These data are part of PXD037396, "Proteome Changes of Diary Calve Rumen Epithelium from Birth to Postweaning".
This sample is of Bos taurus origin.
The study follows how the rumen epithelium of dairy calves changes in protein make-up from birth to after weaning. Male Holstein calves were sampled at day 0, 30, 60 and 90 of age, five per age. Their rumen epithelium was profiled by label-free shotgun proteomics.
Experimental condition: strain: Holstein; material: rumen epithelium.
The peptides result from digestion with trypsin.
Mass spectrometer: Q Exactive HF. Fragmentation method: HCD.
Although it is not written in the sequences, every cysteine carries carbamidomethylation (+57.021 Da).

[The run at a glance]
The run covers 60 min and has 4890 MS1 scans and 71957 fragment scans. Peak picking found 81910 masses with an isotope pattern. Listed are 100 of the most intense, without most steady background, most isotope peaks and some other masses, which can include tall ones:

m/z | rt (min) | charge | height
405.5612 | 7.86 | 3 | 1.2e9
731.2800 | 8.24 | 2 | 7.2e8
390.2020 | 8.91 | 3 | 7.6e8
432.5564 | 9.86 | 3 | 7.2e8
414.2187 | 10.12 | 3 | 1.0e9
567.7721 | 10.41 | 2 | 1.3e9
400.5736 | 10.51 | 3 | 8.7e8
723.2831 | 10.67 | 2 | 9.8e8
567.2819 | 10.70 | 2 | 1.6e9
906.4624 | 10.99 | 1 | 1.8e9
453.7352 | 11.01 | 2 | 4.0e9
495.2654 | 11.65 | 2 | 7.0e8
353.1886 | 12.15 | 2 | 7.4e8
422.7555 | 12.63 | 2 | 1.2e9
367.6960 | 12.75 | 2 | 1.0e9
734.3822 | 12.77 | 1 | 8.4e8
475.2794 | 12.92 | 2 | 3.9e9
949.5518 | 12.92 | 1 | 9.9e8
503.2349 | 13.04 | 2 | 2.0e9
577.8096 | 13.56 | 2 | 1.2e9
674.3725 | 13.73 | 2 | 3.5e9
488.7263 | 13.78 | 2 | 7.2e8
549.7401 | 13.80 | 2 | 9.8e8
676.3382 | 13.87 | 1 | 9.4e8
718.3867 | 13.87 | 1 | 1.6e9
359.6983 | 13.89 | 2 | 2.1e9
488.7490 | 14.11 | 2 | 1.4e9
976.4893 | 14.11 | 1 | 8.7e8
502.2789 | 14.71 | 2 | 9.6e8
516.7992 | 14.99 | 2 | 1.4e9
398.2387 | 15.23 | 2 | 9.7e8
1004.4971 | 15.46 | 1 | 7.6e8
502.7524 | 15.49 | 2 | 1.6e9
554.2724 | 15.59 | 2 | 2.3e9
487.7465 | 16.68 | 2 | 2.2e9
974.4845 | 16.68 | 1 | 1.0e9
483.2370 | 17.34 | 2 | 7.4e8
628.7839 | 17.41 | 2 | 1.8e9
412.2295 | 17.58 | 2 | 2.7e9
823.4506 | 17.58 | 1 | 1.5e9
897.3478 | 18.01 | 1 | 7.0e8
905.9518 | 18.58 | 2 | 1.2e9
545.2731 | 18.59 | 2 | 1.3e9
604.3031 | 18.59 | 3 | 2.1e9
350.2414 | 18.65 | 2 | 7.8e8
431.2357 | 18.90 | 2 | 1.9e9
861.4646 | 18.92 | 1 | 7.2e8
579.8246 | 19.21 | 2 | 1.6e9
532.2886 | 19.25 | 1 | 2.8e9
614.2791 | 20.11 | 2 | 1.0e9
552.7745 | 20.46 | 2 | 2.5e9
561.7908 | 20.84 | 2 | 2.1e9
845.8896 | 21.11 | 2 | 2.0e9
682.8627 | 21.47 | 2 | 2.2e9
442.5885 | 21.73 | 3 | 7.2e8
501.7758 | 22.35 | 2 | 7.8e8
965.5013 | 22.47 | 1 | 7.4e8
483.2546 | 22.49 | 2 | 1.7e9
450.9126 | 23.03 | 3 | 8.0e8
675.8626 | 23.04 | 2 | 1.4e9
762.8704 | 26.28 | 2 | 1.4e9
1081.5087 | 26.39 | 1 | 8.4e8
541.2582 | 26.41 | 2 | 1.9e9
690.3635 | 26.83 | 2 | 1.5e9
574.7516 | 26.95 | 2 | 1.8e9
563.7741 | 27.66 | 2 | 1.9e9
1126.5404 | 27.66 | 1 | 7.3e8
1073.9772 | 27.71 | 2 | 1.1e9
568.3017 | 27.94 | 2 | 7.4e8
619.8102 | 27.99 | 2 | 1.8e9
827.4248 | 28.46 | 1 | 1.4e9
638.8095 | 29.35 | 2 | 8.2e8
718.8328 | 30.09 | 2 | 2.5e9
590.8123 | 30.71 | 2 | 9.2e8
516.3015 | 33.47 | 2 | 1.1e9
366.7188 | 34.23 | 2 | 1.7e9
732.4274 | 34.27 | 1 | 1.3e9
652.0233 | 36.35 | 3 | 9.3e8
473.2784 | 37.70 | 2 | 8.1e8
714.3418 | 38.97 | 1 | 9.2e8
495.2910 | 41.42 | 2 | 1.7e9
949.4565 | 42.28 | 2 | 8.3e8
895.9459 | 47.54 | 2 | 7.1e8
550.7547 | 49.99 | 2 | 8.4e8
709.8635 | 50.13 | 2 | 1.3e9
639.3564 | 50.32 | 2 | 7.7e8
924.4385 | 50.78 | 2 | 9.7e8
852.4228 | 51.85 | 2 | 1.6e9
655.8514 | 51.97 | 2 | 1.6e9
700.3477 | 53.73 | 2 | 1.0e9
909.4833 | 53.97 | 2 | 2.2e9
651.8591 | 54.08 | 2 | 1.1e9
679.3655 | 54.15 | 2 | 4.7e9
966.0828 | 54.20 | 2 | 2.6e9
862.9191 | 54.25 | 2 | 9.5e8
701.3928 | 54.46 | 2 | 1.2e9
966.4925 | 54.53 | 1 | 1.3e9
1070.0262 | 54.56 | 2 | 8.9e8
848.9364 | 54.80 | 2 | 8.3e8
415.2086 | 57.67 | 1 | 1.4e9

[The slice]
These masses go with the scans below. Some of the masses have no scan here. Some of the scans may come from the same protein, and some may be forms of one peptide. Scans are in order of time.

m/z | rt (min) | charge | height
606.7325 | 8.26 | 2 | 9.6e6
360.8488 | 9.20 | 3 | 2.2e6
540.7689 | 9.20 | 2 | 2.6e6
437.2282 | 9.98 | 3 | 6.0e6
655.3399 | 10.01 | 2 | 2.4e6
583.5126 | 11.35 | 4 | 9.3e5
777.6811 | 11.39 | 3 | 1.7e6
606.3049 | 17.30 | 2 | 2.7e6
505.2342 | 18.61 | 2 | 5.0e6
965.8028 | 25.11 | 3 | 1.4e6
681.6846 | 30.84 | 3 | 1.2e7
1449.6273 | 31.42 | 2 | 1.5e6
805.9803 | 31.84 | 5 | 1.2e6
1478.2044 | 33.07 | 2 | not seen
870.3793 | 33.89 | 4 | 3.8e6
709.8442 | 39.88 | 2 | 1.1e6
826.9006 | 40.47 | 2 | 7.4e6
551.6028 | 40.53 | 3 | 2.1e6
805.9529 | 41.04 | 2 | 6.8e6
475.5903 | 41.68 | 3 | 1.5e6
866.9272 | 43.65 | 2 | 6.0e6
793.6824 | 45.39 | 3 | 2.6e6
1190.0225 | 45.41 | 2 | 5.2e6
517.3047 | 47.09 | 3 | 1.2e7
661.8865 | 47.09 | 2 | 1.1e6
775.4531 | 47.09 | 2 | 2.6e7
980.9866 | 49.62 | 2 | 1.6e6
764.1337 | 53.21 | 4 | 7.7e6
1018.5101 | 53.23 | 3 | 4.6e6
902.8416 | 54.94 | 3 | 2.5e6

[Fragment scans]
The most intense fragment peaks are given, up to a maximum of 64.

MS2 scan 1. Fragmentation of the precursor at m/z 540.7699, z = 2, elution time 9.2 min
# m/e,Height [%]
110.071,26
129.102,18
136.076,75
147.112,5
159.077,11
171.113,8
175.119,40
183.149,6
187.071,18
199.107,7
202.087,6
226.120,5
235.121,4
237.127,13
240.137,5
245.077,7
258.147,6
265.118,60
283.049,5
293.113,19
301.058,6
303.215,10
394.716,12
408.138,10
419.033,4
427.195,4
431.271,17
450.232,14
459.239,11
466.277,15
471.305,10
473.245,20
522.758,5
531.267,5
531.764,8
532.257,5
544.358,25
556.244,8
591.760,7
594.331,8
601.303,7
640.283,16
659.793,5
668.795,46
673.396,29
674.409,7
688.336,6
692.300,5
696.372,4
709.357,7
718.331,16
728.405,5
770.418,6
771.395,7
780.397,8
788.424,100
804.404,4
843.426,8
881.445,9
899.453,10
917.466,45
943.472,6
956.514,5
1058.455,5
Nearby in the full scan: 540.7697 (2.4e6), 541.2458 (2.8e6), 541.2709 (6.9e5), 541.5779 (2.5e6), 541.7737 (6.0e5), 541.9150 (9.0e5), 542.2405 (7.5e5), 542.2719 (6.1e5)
What each peak is: {"y1 +R": 175.12, "y2 +K": 303.22, "y3 +Q": 431.27, "y4 +I": 544.36, "y5 +E": 673.40, "y6 +D": 788.42, "y6++": 394.72, "y7 +E": 917.47, "y7++": 459.24, "b2 +YE": 293.11, "b3 +D": 408.14, "y6-H2O": 770.42, "y6-NH3": 771.40, "y7-H2O": 899.45, "y7-H2O++": 450.23, "a2": 265.12, "precursor-H2O++": 531.76, "precursor-NH3++": 532.26, "internal ED": 245.08, "immonium Y": 136.08}
What it could be:
* YEDEIQKR - near certain, 99%
From: Keratin, type II cytoskeletal 8 (KRT8, P05786) (or a close relative)

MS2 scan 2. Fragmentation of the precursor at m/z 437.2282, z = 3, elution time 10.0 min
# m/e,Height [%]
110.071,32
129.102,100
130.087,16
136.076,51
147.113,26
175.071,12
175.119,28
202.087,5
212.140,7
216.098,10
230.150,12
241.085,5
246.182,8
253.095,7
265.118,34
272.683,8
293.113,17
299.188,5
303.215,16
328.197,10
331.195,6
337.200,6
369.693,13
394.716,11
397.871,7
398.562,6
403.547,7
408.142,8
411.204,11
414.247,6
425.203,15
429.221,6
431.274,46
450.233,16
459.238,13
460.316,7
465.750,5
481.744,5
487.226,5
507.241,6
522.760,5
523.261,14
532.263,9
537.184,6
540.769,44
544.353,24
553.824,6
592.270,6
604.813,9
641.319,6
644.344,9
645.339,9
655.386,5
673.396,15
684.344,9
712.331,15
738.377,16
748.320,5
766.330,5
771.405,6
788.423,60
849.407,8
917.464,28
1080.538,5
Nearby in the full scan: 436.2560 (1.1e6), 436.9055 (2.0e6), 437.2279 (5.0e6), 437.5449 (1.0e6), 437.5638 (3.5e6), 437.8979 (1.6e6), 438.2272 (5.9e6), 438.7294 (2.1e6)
Relative to scan 1, the neutral mass is about 229.14 Da heavier. The peaks in common include scan 1's y2, y3, y4, y5, y6, y6++, y7 and y7++.
What each peak is: {"y1 +R": 175.12, "y2 +K": 303.22, "y3 +Q": 431.27, "y4 +I": 544.35, "y4++": 272.68, "y5 +E": 673.40, "y5++": 337.20, "y6 +D": 788.42, "y6++": 394.72, "y7 +E": 917.46, "y7++": 459.24, "y8 +Y": 1080.54, "y8++": 540.77, "y9++ +K": 604.81, "y9+++": 403.55, "b2 +TK": 230.15, "b6": 766.33, "y3-NH3": 414.25, "y5-H2O": 655.39, "y5-H2O++": 328.20, "y6-NH3": 771.41, "y7-H2O++": 450.23, "y8-NH3++": 532.26, "b2-H2O": 212.14, "b6-H2O": 748.32, "internal YE-CO": 265.12, "internal YE": 293.11, "internal YED": 408.14, "internal YEDE": 537.18, "immonium Y": 136.08}
What it could be:
* TKYEDEIQKR - near certain, 99%
From: Keratin, type II cytoskeletal 8 (KRT8, P05786) (or a close relative)

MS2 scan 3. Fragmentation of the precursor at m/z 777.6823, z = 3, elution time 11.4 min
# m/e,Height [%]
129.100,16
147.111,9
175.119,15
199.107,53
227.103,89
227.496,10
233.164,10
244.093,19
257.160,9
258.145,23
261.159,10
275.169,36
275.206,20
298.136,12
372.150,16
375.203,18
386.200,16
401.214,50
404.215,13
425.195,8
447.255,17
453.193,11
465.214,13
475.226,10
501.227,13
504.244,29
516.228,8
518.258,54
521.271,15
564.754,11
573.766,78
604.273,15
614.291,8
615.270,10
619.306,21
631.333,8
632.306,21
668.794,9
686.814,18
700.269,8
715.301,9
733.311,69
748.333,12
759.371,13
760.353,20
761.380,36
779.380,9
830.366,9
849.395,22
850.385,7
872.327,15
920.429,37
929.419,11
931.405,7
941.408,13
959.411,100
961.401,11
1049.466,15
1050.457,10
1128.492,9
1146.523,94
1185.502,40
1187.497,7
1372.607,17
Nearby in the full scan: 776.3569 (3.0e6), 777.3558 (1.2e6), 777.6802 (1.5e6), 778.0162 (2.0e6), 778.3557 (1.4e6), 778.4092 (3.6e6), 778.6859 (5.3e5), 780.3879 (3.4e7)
What each peak is: {"y1 +K": 147.11, "y2 +K": 275.21, "y4 +GD": 447.26, "y6 +GD": 619.31, "y7 +E": 748.33, "y8 +T": 849.40, "y8++": 425.20, "y9 +A": 920.43, "y10 +E": 1049.47, "y11 +P": 1146.52, "y11++": 573.77, "y13 +PE": 1372.61, "y13++": 686.81, "b4": 475.23, "b5 +E": 604.27, "b6 +E": 733.31, "b7 +P": 830.37, "b8 +E": 959.41, "b10 +PE": 1185.50, "y1-H2O": 129.10, "y10-H2O++": 516.23, "y11-H2O": 1128.49, "y11-H2O++": 564.75, "b2-NH3": 199.11, "b6-H2O": 715.30, "b8-H2O": 941.41, "internal EP": 227.10, "internal PEA": 298.14, "internal EPEP": 453.19}
What it could be:
* KSCVEEPEPEPEATEGDGDKK - near certain, 99%
From: Hepatoma-derived growth factor (HDGF, Q9XSK7)

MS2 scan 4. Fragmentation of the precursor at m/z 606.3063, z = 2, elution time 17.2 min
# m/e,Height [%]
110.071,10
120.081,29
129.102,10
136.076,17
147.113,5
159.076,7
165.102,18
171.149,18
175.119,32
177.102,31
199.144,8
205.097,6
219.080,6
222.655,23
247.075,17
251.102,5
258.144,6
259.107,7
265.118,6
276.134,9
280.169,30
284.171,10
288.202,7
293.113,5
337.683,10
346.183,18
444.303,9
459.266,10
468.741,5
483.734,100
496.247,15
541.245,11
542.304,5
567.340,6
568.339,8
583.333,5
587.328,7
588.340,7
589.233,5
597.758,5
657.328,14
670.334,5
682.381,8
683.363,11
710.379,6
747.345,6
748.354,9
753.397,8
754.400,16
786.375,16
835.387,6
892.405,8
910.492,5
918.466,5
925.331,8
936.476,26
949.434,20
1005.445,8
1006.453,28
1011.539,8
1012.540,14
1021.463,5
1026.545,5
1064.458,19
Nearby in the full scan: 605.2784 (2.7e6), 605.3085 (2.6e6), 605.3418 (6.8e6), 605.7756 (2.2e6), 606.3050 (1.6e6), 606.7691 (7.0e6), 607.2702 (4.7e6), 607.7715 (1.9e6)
What each peak is: {"y1 +K": 147.11, "y2 +H": 284.17, "y4 +PD": 496.25, "y6 +TL": 710.38, "y8 +PE": 936.48, "y8++": 468.74, "b2 +FQ": 276.13, "y1-H2O": 129.10, "y8-H2O": 918.47, "b2-NH3": 259.11, "immonium H": 110.07, "immonium F": 120.08}
What it could be:
* FQPETLPDHK - near certain, 99%
From: Tissue alpha-L-fucosidase (FUCA1, Q2KIM0)

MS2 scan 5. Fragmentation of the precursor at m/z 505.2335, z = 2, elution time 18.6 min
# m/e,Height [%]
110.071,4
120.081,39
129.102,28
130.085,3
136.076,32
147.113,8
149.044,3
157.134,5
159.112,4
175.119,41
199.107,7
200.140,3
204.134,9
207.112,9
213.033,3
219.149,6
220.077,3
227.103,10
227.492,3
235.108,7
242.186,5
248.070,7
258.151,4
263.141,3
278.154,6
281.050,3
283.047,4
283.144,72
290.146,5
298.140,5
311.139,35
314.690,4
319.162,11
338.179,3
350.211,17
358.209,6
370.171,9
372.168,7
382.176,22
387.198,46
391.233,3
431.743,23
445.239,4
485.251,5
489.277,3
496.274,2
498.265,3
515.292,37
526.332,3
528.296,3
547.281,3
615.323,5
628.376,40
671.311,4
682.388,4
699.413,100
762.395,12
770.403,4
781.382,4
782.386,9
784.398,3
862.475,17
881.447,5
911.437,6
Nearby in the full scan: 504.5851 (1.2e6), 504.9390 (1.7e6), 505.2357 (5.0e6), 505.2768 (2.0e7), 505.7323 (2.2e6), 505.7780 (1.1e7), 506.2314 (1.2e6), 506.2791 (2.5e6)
What each peak is: {"y1 +K": 147.11, "y2 +M": 278.15, "y3 +L": 391.23, "y4 +H": 528.30, "y5 +S": 615.32, "y6 +F": 762.40, "b2 +SC": 248.07, "y1-H2O": 129.10, "y1-NH3": 130.09, "a2": 220.08, "immonium H": 110.07, "immonium F": 120.08}
What it could be:
* SCFSHLMK - very likely, 90%
From: Mannose-6-phosphate isomerase (MPI, Q3SZI0)
Probably co-isolated: FYALKPDR (2+), giving y1 175.12, y2 290.15, b2 311.14, b3 382.18, y3 387.20, y4 515.29, y5 628.38, y6 699.41, y7 862.48

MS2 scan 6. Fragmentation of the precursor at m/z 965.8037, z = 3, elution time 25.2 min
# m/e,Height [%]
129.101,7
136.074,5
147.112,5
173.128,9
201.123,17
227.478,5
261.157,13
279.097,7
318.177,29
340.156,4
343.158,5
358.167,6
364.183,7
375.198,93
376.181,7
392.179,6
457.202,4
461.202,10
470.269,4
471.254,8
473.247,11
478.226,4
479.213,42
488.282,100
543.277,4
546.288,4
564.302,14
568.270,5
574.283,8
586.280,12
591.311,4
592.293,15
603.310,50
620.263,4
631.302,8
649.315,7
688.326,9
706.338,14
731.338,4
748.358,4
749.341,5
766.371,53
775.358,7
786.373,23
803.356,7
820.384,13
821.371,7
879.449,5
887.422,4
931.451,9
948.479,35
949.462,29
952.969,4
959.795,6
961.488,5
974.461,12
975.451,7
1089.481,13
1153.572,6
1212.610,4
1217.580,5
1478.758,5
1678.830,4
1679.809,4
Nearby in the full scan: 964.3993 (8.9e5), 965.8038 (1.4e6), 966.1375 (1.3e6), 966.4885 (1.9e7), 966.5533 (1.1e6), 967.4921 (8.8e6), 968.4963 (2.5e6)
What each peak is: {"y5": 473.25, "y8 +PSE": 786.37, "y9 +T": 887.42, "y10 +S": 974.46, "y11 +N(+0.98)": 1089.48, "y12 +K": 1217.58, "b11": 1153.57, "b14 +PVE": 1478.76, "b16 +AE": 1678.83, "b18++ +KN(+0.98)": 961.49, "y10-NH3++": 479.21, "b18-NH3++": 952.97, "precursor-H2O+++": 959.80}
What it could be:
* EGATLEGERPLPVEAEKN(+0.98)STPSEPGSGR - very likely, 90%
From: Hepatoma-derived growth factor (HDGF, Q9XSK7)

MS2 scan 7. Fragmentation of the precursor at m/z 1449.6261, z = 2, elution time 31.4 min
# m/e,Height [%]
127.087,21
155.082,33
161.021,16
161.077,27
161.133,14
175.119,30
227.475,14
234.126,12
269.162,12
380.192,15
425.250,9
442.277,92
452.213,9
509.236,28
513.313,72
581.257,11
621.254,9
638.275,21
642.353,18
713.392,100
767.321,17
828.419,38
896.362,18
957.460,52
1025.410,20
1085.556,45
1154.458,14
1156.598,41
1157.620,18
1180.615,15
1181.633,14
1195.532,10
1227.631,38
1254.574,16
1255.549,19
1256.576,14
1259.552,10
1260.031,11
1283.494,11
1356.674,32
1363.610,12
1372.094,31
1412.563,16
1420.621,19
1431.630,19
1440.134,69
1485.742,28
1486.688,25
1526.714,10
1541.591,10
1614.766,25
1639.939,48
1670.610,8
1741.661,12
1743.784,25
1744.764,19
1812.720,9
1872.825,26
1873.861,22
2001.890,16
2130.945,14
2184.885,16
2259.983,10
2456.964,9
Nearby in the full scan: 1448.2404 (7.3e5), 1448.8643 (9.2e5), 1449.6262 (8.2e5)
What each peak is: {"y1 +R": 175.12, "y4 +PGL": 442.28, "y5 +A": 513.31, "y6 +E": 642.35, "y7 +A": 713.39, "y8 +D": 828.42, "y9 +E": 957.46, "y10 +K": 1085.56, "y11 +A": 1156.60, "y12 +A": 1227.63, "y13 +E": 1356.67, "y14 +E": 1485.74, "y15 +E": 1614.77, "y16 +E": 1743.78, "y17 +E": 1872.83, "y18 +E": 2001.89, "y19 +E": 2130.95, "y20 +E": 2259.98, "y22++ +EE": 1259.55, "y24++ +PQ": 1372.09, "y25++ +P": 1420.62, "b2 +GP": 155.08, "b4 +PQ": 380.19, "b5 +E": 509.24, "b6 +E": 638.28, "b7 +E": 767.32, "b8 +E": 896.36, "b9 +E": 1025.41, "b10 +E": 1154.46, "b11 +E": 1283.49, "b13 +EE": 1541.59, "b14 +E": 1670.61, "b15 +A": 1741.66, "b16 +A": 1812.72, "b19 +KED": 2184.89, "y4-NH3": 425.25, "b3-H2O": 234.13, "b6-NH3": 621.25, "a2": 127.09, "precursor-H2O++": 1440.13, "internal PPQE": 452.21, "internal PPQEE": 581.26}
What it could be:
* GPPQEEEEEEEEEEAAKEDAEAPGLR isolated at M+1 - near certain, 99%
From: Hepatoma-derived growth factor (HDGF, Q9XSK7)

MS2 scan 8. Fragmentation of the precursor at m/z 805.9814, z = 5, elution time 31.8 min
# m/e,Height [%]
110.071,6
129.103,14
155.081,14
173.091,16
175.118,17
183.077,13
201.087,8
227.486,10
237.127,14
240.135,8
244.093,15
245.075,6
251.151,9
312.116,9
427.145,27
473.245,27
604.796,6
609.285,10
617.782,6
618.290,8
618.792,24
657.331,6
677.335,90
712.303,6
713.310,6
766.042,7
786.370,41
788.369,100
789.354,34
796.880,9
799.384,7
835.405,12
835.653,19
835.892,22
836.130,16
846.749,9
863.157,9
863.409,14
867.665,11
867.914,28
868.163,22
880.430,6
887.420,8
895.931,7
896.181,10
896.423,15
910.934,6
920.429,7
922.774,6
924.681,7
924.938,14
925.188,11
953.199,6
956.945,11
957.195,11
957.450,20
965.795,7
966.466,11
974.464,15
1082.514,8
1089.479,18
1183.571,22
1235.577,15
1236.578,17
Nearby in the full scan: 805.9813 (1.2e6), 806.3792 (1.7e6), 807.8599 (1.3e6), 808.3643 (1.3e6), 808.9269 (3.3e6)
What each peak is: {"y1 +R": 175.12, "y5": 473.25, "y5++": 237.13, "y8 +PSE": 786.37, "y9 +T": 887.42, "y10 +S": 974.46, "y11 +N(+0.98)": 1089.48, "y12++ +K": 609.29, "y27+++": 922.77, "y28+++ +E": 965.80, "b2 +EA": 201.09, "y17-NH3++": 863.41, "b2-H2O": 183.08, "b3-H2O": 312.12, "b4-H2O": 427.15, "a2": 173.09}
What it could be:
* EAEDLEGEEKEGATLEGERPLPVEAEKN(+0.98)STPSEPGSGR isolated at M+1 - very likely, 90%
From: Hepatoma-derived growth factor (HDGF, Q9XSK7)

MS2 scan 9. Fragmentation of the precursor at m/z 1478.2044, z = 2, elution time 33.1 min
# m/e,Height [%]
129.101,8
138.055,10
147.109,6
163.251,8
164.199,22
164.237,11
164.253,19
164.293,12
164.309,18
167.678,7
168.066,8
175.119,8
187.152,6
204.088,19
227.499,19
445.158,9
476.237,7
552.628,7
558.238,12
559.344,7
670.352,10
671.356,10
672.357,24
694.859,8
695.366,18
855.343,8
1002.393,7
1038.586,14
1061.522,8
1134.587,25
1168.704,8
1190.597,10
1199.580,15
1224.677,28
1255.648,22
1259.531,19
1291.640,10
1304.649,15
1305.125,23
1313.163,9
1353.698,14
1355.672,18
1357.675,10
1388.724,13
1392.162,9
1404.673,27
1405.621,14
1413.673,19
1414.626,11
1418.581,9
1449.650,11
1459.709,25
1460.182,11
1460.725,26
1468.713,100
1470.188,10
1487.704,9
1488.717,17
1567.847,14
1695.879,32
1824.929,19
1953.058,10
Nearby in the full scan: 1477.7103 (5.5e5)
What each peak is: {"y4": 476.24, "y6 +PV": 672.36, "y9 +RPL": 1038.59, "y11 +GE": 1224.68, "y12 +E": 1353.70, "y14 +TL": 1567.85, "y16 +GA": 1695.88, "y17 +E": 1824.93, "y18 +K": 1953.06, "y21++ +GEE": 1134.59, "y23++ +LE": 1255.65, "y24++ +D": 1313.16, "b4": 445.16, "b5 +L": 558.24, "b9": 1002.39, "b11 +KE": 1259.53, "b26++": 1404.67, "y1-H2O": 129.10, "y22-NH3++": 1190.60, "y24-NH3++": 1304.65, "b8-H2O": 855.34, "precursor-H2O++": 1468.71}
What it could be:
* EAEDLEGEEKEGATLEGERPLPVEAEK isolated at M+1 - near certain, 99%
From: Hepatoma-derived growth factor (HDGF, Q9XSK7)

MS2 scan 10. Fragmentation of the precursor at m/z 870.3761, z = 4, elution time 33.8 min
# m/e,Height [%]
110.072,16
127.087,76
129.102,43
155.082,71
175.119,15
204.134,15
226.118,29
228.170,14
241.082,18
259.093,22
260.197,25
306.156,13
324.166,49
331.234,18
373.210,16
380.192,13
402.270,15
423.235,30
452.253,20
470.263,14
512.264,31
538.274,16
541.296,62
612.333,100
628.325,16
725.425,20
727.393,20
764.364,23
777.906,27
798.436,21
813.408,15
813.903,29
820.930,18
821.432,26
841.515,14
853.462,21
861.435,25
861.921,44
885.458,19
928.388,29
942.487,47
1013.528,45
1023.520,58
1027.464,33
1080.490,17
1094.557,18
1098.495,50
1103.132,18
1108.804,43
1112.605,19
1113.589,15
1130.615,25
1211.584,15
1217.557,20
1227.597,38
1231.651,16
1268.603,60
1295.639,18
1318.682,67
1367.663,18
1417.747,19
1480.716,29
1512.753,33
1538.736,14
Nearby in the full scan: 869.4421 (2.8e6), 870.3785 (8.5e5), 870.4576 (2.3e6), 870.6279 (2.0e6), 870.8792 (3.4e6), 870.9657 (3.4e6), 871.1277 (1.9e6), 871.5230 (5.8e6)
What each peak is: {"y9": 1023.52, "y9++": 512.26, "y10 +A": 1094.56, "y20++": 1098.50, "y29+++": 1108.80, "b2 +GP": 155.08, "b4 +PQ": 380.19, "a2": 127.09, "internal APG": 226.12, "immonium H": 110.07}
What it could be:
* GPPQEEEEEEEEEEAAKEDAEAPGLRDHESL - toss-up, 60%
* another sequence or form - toss-up, 40%
From: Hepatoma-derived growth factor (HDGF, Q9XSK7), if the peptide is right
Probably co-isolated: TTGLVGLAVCETPHER (2+), giving y1 175.12, b4 373.21, y4 538.27, y7 928.39, y8 1027.46, y10 1211.58, y11 1268.60, y12 1367.66

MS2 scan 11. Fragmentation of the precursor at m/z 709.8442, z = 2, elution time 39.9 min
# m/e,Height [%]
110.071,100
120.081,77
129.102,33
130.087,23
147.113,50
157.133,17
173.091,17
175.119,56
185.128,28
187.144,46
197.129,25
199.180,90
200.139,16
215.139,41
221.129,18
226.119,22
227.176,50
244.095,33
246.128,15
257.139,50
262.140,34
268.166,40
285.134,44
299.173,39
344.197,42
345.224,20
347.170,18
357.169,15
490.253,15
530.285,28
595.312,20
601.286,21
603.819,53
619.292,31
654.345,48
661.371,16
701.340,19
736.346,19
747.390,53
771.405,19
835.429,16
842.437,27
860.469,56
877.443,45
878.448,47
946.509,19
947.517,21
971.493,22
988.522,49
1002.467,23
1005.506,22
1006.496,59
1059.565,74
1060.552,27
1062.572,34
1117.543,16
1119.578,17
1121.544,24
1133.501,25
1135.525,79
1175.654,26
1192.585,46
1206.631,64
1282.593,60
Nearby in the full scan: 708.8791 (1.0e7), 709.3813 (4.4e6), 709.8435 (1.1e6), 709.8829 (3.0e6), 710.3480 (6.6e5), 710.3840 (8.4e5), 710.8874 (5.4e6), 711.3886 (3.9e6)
What each peak is: {"y1 +K": 147.11, "y6": 771.41, "y7 +A": 842.44, "y8 +C": 1002.47, "y9 +M": 1133.50, "b2 +AT": 173.09, "y1-H2O": 129.10, "y1-NH3": 130.09, "b3-H2O": 268.17, "precursor-NH3++": 701.34, "immonium F": 120.08}
What it could be:
* ATIMCASYVQFK - very likely, 90%
From: Replication protein A 14 kDa subunit (RPA3, Q3SZ11)

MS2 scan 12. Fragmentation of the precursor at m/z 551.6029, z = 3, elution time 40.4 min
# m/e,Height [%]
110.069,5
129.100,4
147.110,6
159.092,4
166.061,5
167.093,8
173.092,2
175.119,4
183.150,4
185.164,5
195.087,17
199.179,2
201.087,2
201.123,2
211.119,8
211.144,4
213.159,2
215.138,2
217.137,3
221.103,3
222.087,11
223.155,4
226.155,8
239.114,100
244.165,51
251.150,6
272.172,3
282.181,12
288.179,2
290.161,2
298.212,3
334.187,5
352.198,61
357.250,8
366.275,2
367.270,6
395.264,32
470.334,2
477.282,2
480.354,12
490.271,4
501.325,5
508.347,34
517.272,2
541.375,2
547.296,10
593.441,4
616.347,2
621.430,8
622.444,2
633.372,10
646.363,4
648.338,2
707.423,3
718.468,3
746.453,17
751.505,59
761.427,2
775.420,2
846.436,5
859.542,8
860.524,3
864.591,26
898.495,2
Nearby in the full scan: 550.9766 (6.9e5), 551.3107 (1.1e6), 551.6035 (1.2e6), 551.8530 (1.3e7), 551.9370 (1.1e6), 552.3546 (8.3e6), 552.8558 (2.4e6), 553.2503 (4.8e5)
What each peak is: {"y1 +R": 175.12, "y4 +PAF": 490.27, "y5 +G": 547.30, "y6 +V": 646.36, "y7 +E": 775.42, "y8 +A": 846.44, "b2 +AT": 173.09}
What it could be:
* ATTTSDMVAEVGPAFR - very likely, 90%
From: ATP-dependent (S)-NAD(P)H-hydrate dehydratase (NAXD, E1BNQ4)
Probably co-isolated: THLPLALLPK (2+), giving y1 147.11, b2 239.11, y2 244.17, b3 352.20, y3 357.25, y4 470.33, b6 633.37, b7 746.45, y7 751.51, y8 864.59

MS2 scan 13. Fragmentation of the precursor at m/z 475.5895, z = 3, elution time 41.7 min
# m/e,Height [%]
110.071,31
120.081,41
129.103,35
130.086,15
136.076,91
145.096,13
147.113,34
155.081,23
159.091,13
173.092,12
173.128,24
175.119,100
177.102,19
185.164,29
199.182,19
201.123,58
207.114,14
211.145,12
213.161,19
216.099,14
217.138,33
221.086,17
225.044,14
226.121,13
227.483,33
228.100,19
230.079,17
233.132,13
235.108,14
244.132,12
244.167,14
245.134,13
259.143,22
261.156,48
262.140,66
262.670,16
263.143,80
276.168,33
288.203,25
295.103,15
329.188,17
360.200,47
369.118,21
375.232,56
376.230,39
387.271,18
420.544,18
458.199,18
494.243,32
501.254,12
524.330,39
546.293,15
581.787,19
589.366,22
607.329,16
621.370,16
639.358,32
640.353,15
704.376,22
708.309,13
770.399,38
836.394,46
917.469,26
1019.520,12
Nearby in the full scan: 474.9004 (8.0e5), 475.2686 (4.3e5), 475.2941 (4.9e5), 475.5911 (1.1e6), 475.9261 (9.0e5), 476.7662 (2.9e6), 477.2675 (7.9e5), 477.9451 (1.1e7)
What each peak is: {"y1 +R": 175.12, "y2 +T": 276.17, "y3 +V": 375.23, "y5 +LT": 589.37, "y9+++": 360.20, "b4": 494.24, "b5 +L": 607.33, "b7 +ND": 836.39, "y2-NH3": 259.14, "immonium F": 120.08}
What it could be:
* KMSFLNDLTVTR - near certain, 99%
From: Adipocyte plasma membrane-associated protein (APMAP, Q3T0E5)
Probably co-isolated: YPGSTFMDHVLR (3+), giving y2 288.20, y3 387.27, y4 524.33, y5 639.36, y6 770.40, y7 917.47

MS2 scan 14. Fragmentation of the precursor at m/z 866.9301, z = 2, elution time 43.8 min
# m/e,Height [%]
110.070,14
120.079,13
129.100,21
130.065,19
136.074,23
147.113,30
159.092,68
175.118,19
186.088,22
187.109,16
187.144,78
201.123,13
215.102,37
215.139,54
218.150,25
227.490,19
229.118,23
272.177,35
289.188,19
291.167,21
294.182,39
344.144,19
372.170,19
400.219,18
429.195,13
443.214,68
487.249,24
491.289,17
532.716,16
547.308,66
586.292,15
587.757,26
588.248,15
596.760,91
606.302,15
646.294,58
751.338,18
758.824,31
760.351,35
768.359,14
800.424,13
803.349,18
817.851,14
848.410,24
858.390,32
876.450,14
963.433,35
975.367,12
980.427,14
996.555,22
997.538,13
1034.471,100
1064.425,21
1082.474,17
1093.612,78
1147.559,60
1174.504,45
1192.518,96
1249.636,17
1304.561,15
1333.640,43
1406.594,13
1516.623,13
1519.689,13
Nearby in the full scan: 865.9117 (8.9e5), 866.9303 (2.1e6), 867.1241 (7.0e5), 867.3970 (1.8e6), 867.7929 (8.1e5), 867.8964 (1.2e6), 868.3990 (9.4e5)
What each peak is: {"y1 +K": 147.11, "y3 +GS": 291.17, "y5 +SL": 491.29, "y6 +D": 606.30, "y8 +NQ": 848.41, "y9 +D": 963.43, "y10 +A": 1034.47, "y11 +I": 1147.56, "y12 +W": 1333.64, "b2 +TL": 215.14, "b4 +GQ": 400.22, "b5 +W": 586.29, "y14-NH3++": 751.34, "a2": 187.14, "internal GQW": 372.17, "immonium W": 159.09}
What it could be:
* TLGQWIADNQDSLGSK - near certain, 99%
From: Mannose-6-phosphate isomerase (MPI, Q3SZI0)

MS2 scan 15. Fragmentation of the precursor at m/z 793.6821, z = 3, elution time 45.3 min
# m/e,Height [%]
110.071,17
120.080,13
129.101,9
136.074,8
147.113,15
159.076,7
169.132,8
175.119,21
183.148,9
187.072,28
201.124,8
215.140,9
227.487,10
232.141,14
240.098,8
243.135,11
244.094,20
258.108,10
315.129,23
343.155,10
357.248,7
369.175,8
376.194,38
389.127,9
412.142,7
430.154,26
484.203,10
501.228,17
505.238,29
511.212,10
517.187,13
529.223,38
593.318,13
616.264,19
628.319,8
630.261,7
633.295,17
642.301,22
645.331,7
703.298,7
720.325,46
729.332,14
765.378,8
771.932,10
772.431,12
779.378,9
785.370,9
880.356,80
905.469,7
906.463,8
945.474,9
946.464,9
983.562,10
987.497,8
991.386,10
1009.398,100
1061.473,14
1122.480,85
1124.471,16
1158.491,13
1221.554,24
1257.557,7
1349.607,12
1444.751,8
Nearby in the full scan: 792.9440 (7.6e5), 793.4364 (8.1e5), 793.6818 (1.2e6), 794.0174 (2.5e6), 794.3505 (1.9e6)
What each peak is: {"y1 +R": 175.12, "y2 +G": 232.14, "y4 +GS": 376.19, "y5 +E": 505.24, "y6 +Q": 633.30, "y7 +S": 720.33, "y8 +C": 880.36, "y9 +E": 1009.40, "y10 +L": 1122.48, "y11 +V": 1221.55, "y12 +Q": 1349.61, "b2 +GE": 187.07, "b3 +Q": 315.13, "b4 +D": 430.15, "b5 +V": 529.22, "b6 +I": 642.30, "b7 +S": 729.33, "b11": 1158.49, "b12 +V": 1257.56, "y6-NH3": 616.26, "y7-NH3": 703.30, "y9-H2O": 991.39, "b4-H2O": 412.14, "b5-H2O": 511.21, "a2": 159.08, "a5": 501.23, "internal IS": 201.12, "internal LE-CO": 215.14, "internal EQ-H2O": 240.10, "internal LE": 243.14, "internal QD": 244.09, "internal EQ": 258.11, "internal SDGE": 389.13}
What it could be:
* GEQDVISDGEQVLECSQEGSGR - near certain, 99%
From: ATP-dependent (S)-NAD(P)H-hydrate dehydratase (NAXD, E1BNQ4)

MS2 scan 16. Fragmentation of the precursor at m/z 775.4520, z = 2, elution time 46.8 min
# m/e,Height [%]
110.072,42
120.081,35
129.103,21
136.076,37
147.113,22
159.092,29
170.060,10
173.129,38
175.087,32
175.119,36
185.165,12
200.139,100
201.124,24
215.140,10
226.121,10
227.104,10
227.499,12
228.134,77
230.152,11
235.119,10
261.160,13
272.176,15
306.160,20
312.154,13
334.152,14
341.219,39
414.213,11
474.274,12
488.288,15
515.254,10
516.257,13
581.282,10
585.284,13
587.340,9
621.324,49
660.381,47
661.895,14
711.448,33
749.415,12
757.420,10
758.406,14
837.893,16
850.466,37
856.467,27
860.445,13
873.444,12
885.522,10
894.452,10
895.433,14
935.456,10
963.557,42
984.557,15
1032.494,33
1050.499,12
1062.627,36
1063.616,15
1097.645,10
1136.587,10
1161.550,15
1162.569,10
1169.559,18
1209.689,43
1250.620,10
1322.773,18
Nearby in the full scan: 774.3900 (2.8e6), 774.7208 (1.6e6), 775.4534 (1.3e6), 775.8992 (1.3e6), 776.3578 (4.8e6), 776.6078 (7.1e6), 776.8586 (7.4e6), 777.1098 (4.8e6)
What each peak is: {"y1 +K": 147.11, "y5": 621.32, "y6 +K": 749.42, "y7 +T": 850.47, "y8 +I": 963.56, "y9 +V": 1062.63, "y10 +F": 1209.69, "y11 +L": 1322.77, "y11++": 661.90, "b2 +NI": 228.13, "b3 +L": 341.22, "b4 +F": 488.29, "y1-H2O": 129.10, "a2": 200.14, "internal IT": 215.14, "internal TK": 230.15, "internal LF": 261.16, "internal PDV": 312.15, "immonium F": 120.08, "immonium Y": 136.08}
What it could be:
* NILFVITKPDVYK - near certain, 99%
From: Nascent polypeptide-associated complex subunit alpha (NACA, Q5E9A1)

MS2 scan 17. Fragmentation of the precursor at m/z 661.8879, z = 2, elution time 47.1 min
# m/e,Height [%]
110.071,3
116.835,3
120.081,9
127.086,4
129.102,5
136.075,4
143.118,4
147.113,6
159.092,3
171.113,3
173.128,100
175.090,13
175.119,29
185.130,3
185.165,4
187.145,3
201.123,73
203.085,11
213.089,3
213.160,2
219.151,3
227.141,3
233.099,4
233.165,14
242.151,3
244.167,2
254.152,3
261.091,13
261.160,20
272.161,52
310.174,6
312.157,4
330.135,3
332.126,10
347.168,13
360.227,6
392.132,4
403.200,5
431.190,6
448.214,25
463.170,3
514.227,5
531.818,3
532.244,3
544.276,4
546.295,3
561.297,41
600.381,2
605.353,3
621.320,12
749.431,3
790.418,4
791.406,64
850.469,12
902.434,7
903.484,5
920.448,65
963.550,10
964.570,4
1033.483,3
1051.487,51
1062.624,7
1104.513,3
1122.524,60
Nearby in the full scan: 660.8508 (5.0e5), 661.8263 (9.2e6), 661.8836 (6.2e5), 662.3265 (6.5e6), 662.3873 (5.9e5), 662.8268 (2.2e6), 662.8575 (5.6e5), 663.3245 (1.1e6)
Relative to scan 16, the neutral mass is about 227.13 Da lighter. The two peak together, so the shorter may have broken off the longer in the ion source. Recurring here: that scan's y1, y5, y6, y7, y8 and y9. Moved by the same mass: that scan's b4 to 261.16 (b2 here).
What each peak is: {"y1 +K": 147.11, "y2 +Y": 310.17, "y5 +PDV": 621.32, "y6 +K": 749.43, "y7 +T": 850.47, "y8 +I": 963.55, "y9 +V": 1062.62, "y9++": 531.82, "y10++ +F": 605.35, "b2 +LF": 261.16, "b3 +V": 360.23, "y1-H2O": 129.10, "a2": 233.17, "immonium F": 120.08, "immonium Y": 136.08}
What it could be:
* LFVITKPDVYK - very likely, 90%
From: Nascent polypeptide-associated complex subunit alpha (NACA, Q5E9A1)

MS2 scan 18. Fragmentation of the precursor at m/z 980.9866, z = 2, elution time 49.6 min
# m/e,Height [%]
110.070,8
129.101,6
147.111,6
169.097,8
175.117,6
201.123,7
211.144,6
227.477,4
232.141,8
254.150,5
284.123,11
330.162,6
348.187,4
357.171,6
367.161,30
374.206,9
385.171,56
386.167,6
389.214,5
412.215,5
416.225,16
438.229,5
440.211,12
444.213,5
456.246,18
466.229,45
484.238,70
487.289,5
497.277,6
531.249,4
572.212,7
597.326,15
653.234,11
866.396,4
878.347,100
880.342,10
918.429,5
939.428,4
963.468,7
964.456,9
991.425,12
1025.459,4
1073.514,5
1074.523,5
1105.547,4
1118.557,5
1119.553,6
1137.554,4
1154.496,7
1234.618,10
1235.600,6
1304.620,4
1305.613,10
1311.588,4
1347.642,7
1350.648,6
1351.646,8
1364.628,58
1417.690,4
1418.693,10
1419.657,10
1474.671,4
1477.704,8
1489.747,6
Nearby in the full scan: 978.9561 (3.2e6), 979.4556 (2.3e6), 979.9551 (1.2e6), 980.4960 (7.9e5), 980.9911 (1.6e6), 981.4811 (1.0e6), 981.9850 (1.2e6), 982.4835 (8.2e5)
What each peak is: {"y1 +K": 147.11, "y10": 1119.55, "y12 +AD": 1305.61, "y13 +I": 1418.69, "y14 +A": 1489.75, "y1-H2O": 129.10, "b3-H2O": 254.15}
What it could be:
* ASLEAAIADAEQ(+0.98)RGEMAVK - long shot, 25%
* ASLEAAIADAEQR(+0.98)GEMAVK - long shot, 10%
* another sequence or form - likely, 65%
Too few site-determining ions to place the modification firmly.
From: Keratin, type II cytoskeletal 8 (KRT8, P05786) (or a close relative), if the peptide is right

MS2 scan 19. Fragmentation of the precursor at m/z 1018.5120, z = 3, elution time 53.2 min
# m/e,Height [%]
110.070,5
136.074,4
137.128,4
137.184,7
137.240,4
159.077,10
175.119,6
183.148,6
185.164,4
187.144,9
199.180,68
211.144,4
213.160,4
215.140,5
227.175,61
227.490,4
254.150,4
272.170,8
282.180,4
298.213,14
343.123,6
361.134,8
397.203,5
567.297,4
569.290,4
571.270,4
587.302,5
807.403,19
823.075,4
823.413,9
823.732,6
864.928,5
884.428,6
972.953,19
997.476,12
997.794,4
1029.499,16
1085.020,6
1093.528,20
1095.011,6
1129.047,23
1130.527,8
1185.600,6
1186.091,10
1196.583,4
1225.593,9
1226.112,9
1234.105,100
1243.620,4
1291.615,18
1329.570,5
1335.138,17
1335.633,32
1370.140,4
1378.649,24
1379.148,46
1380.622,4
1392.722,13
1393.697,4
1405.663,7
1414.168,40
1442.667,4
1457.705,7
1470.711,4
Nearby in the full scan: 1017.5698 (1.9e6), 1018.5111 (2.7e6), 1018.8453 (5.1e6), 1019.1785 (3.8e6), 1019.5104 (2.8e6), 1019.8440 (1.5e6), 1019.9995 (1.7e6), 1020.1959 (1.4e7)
What each peak is: {"y1 +R": 175.12, "y2 +P": 272.17, "y5 +GTH": 567.30, "y7 +WM": 884.43, "y12": 1457.71, "y13++ +R": 807.40, "y14++ +D": 864.93, "y16++ +SE": 972.95, "y17++ +I": 1029.50, "y18++ +Q": 1093.53, "y19++ +A": 1129.05, "y20++ +L": 1185.60, "y21++ +P": 1234.11, "y22++ +D": 1291.62, "y23++ +S": 1335.14, "y24++ +S": 1378.65, "y25++ +A": 1414.17, "y26++ +L": 1470.71, "b2 +LL": 227.18, "b3 +A": 298.21, "b6 +SSD": 587.30, "y18-NH3++": 1085.02, "y21-NH3++": 1225.59, "y24-NH3++": 1370.14, "y25-NH3++": 1405.66, "b6-H2O": 569.29, "a2": 199.18, "internal AS": 159.08, "internal PL-CO": 183.15, "internal PL": 211.14, "internal PLA": 282.18, "internal ASSD": 361.13, "immonium H": 110.07, "immonium Y": 136.07, "y23++ isotope": 1335.63, "y24++ isotope": 1379.15}
What it could be:
* LLASSDPLAQISEDRPYAELWMGTHPR - near certain, 99%
From: Mannose-6-phosphate isomerase (MPI, Q3SZI0)

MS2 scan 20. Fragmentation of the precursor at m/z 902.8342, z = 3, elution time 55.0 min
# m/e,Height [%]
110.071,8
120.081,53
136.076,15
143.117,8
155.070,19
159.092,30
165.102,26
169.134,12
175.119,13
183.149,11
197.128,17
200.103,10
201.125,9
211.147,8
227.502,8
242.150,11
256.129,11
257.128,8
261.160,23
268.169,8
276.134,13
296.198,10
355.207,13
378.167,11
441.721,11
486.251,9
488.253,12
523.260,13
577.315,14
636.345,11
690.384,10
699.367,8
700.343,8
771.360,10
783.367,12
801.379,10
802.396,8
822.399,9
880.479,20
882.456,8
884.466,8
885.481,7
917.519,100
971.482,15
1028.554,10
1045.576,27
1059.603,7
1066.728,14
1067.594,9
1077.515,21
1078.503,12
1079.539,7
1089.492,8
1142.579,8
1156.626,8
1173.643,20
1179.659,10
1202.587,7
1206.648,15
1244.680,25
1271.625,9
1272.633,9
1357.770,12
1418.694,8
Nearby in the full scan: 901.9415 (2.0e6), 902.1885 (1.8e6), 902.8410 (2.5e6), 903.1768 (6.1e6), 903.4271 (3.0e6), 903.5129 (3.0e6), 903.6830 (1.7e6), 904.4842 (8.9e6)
What each peak is: {"y1 +R": 175.12, "y4 +QGY": 523.26, "y5 +I": 636.35, "y8 +PAL": 917.52, "y9 +Q": 1045.58, "y10 +Q": 1173.64, "y11 +A": 1244.68, "y12 +I": 1357.77, "b3 +GIP": 268.17, "b9": 880.48, "y9-NH3": 1028.55, "y10-NH3": 1156.63, "a2": 143.12, "internal PVV": 296.20, "immonium Y": 136.08, "immonium W": 159.09}
What it could be:
* GIPVVIDADGLWLIAQQPALIQGYR - very likely, 90%
From: ATP-dependent (S)-NAD(P)H-hydrate dehydratase (NAXD, E1BNQ4)

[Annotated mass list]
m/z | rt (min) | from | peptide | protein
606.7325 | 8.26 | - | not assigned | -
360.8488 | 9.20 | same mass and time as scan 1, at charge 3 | YEDEIQKR | KRT8 (or a close relative)
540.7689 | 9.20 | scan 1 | YEDEIQKR | KRT8 (or a close relative)
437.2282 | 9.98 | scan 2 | TKYEDEIQKR | KRT8 (or a close relative)
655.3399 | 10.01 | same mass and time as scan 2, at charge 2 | TKYEDEIQKR | KRT8 (or a close relative)
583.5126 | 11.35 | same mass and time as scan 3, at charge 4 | KSCVEEPEPEPEATEGDGDKK | HDGF
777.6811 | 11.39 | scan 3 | KSCVEEPEPEPEATEGDGDKK | HDGF
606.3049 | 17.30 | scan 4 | FQPETLPDHK | FUCA1
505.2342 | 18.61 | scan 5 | SCFSHLMK | MPI
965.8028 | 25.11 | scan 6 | EGATLEGERPLPVEAEKN(+0.98)STPSEPGSGR | HDGF
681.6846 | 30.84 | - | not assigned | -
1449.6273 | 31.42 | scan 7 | GPPQEEEEEEEEEEAAKEDAEAPGLR isolated at M+1 | HDGF
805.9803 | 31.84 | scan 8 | EAEDLEGEEKEGATLEGERPLPVEAEKN(+0.98)STPSEPGSGR isolated at M+1 | HDGF
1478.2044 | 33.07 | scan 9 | EAEDLEGEEKEGATLEGERPLPVEAEK isolated at M+1 | HDGF
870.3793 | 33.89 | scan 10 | GPPQEEEEEEEEEEAAKEDAEAPGLRDHESL (uncertain) | HDGF, if the peptide is right
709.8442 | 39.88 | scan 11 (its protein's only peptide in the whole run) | ATIMCASYVQFK | RPA3 (rests on one peptide)
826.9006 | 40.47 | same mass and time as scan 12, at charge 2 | ATTTSDMVAEVGPAFR | NAXD
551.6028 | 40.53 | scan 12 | ATTTSDMVAEVGPAFR | NAXD
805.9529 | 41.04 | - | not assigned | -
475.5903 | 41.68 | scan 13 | KMSFLNDLTVTR | APMAP
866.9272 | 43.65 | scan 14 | TLGQWIADNQDSLGSK | MPI
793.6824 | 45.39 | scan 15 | GEQDVISDGEQVLECSQEGSGR | NAXD
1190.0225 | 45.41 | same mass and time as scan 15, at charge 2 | GEQDVISDGEQVLECSQEGSGR | NAXD
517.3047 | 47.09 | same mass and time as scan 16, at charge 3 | NILFVITKPDVYK | NACA
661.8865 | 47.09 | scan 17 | LFVITKPDVYK | NACA
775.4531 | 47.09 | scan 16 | NILFVITKPDVYK | NACA
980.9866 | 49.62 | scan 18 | ASLEAAIADAEQ(+0.98)RGEMAVK (only a guess) | KRT8 (or a close relative), if the peptide is right
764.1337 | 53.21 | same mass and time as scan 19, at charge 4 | LLASSDPLAQISEDRPYAELWMGTHPR | MPI
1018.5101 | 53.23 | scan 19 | LLASSDPLAQISEDRPYAELWMGTHPR | MPI
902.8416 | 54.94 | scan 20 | GIPVVIDADGLWLIAQQPALIQGYR | NAXD

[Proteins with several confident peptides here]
- Scans 1 and 2: 2 peptides of Keratin, type II cytoskeletal 8 (KRT8, P05786). These scans cover residues 184-193 of its 478 residues. Scan 18 may belong here too.
- Scans 3, 6, 7, 8 and 9: 5 peptides of Hepatoma-derived growth factor (HDGF, Q9XSK7). These scans cover residues 106-126 and 171-234 of its 239 residues. Scan 10 may belong here too.
- Scans 5, 14 and 19: 3 peptides of Mannose-6-phosphate isomerase (MPI, Q3SZI0). These scans cover residues 30-56, 70-85 and 196-203 of its 423 residues.
- Scans 12, 15 and 20: 3 peptides of ATP-dependent (S)-NAD(P)H-hydrate dehydratase (NAXD, E1BNQ4). These scans cover residues 157-181, 229-250 and 309-324 of its 329 residues.
- Scans 16 and 17: 2 peptides of Nascent polypeptide-associated complex subunit alpha (NACA, Q5E9A1). These scans cover residues 101-113 of its 215 residues.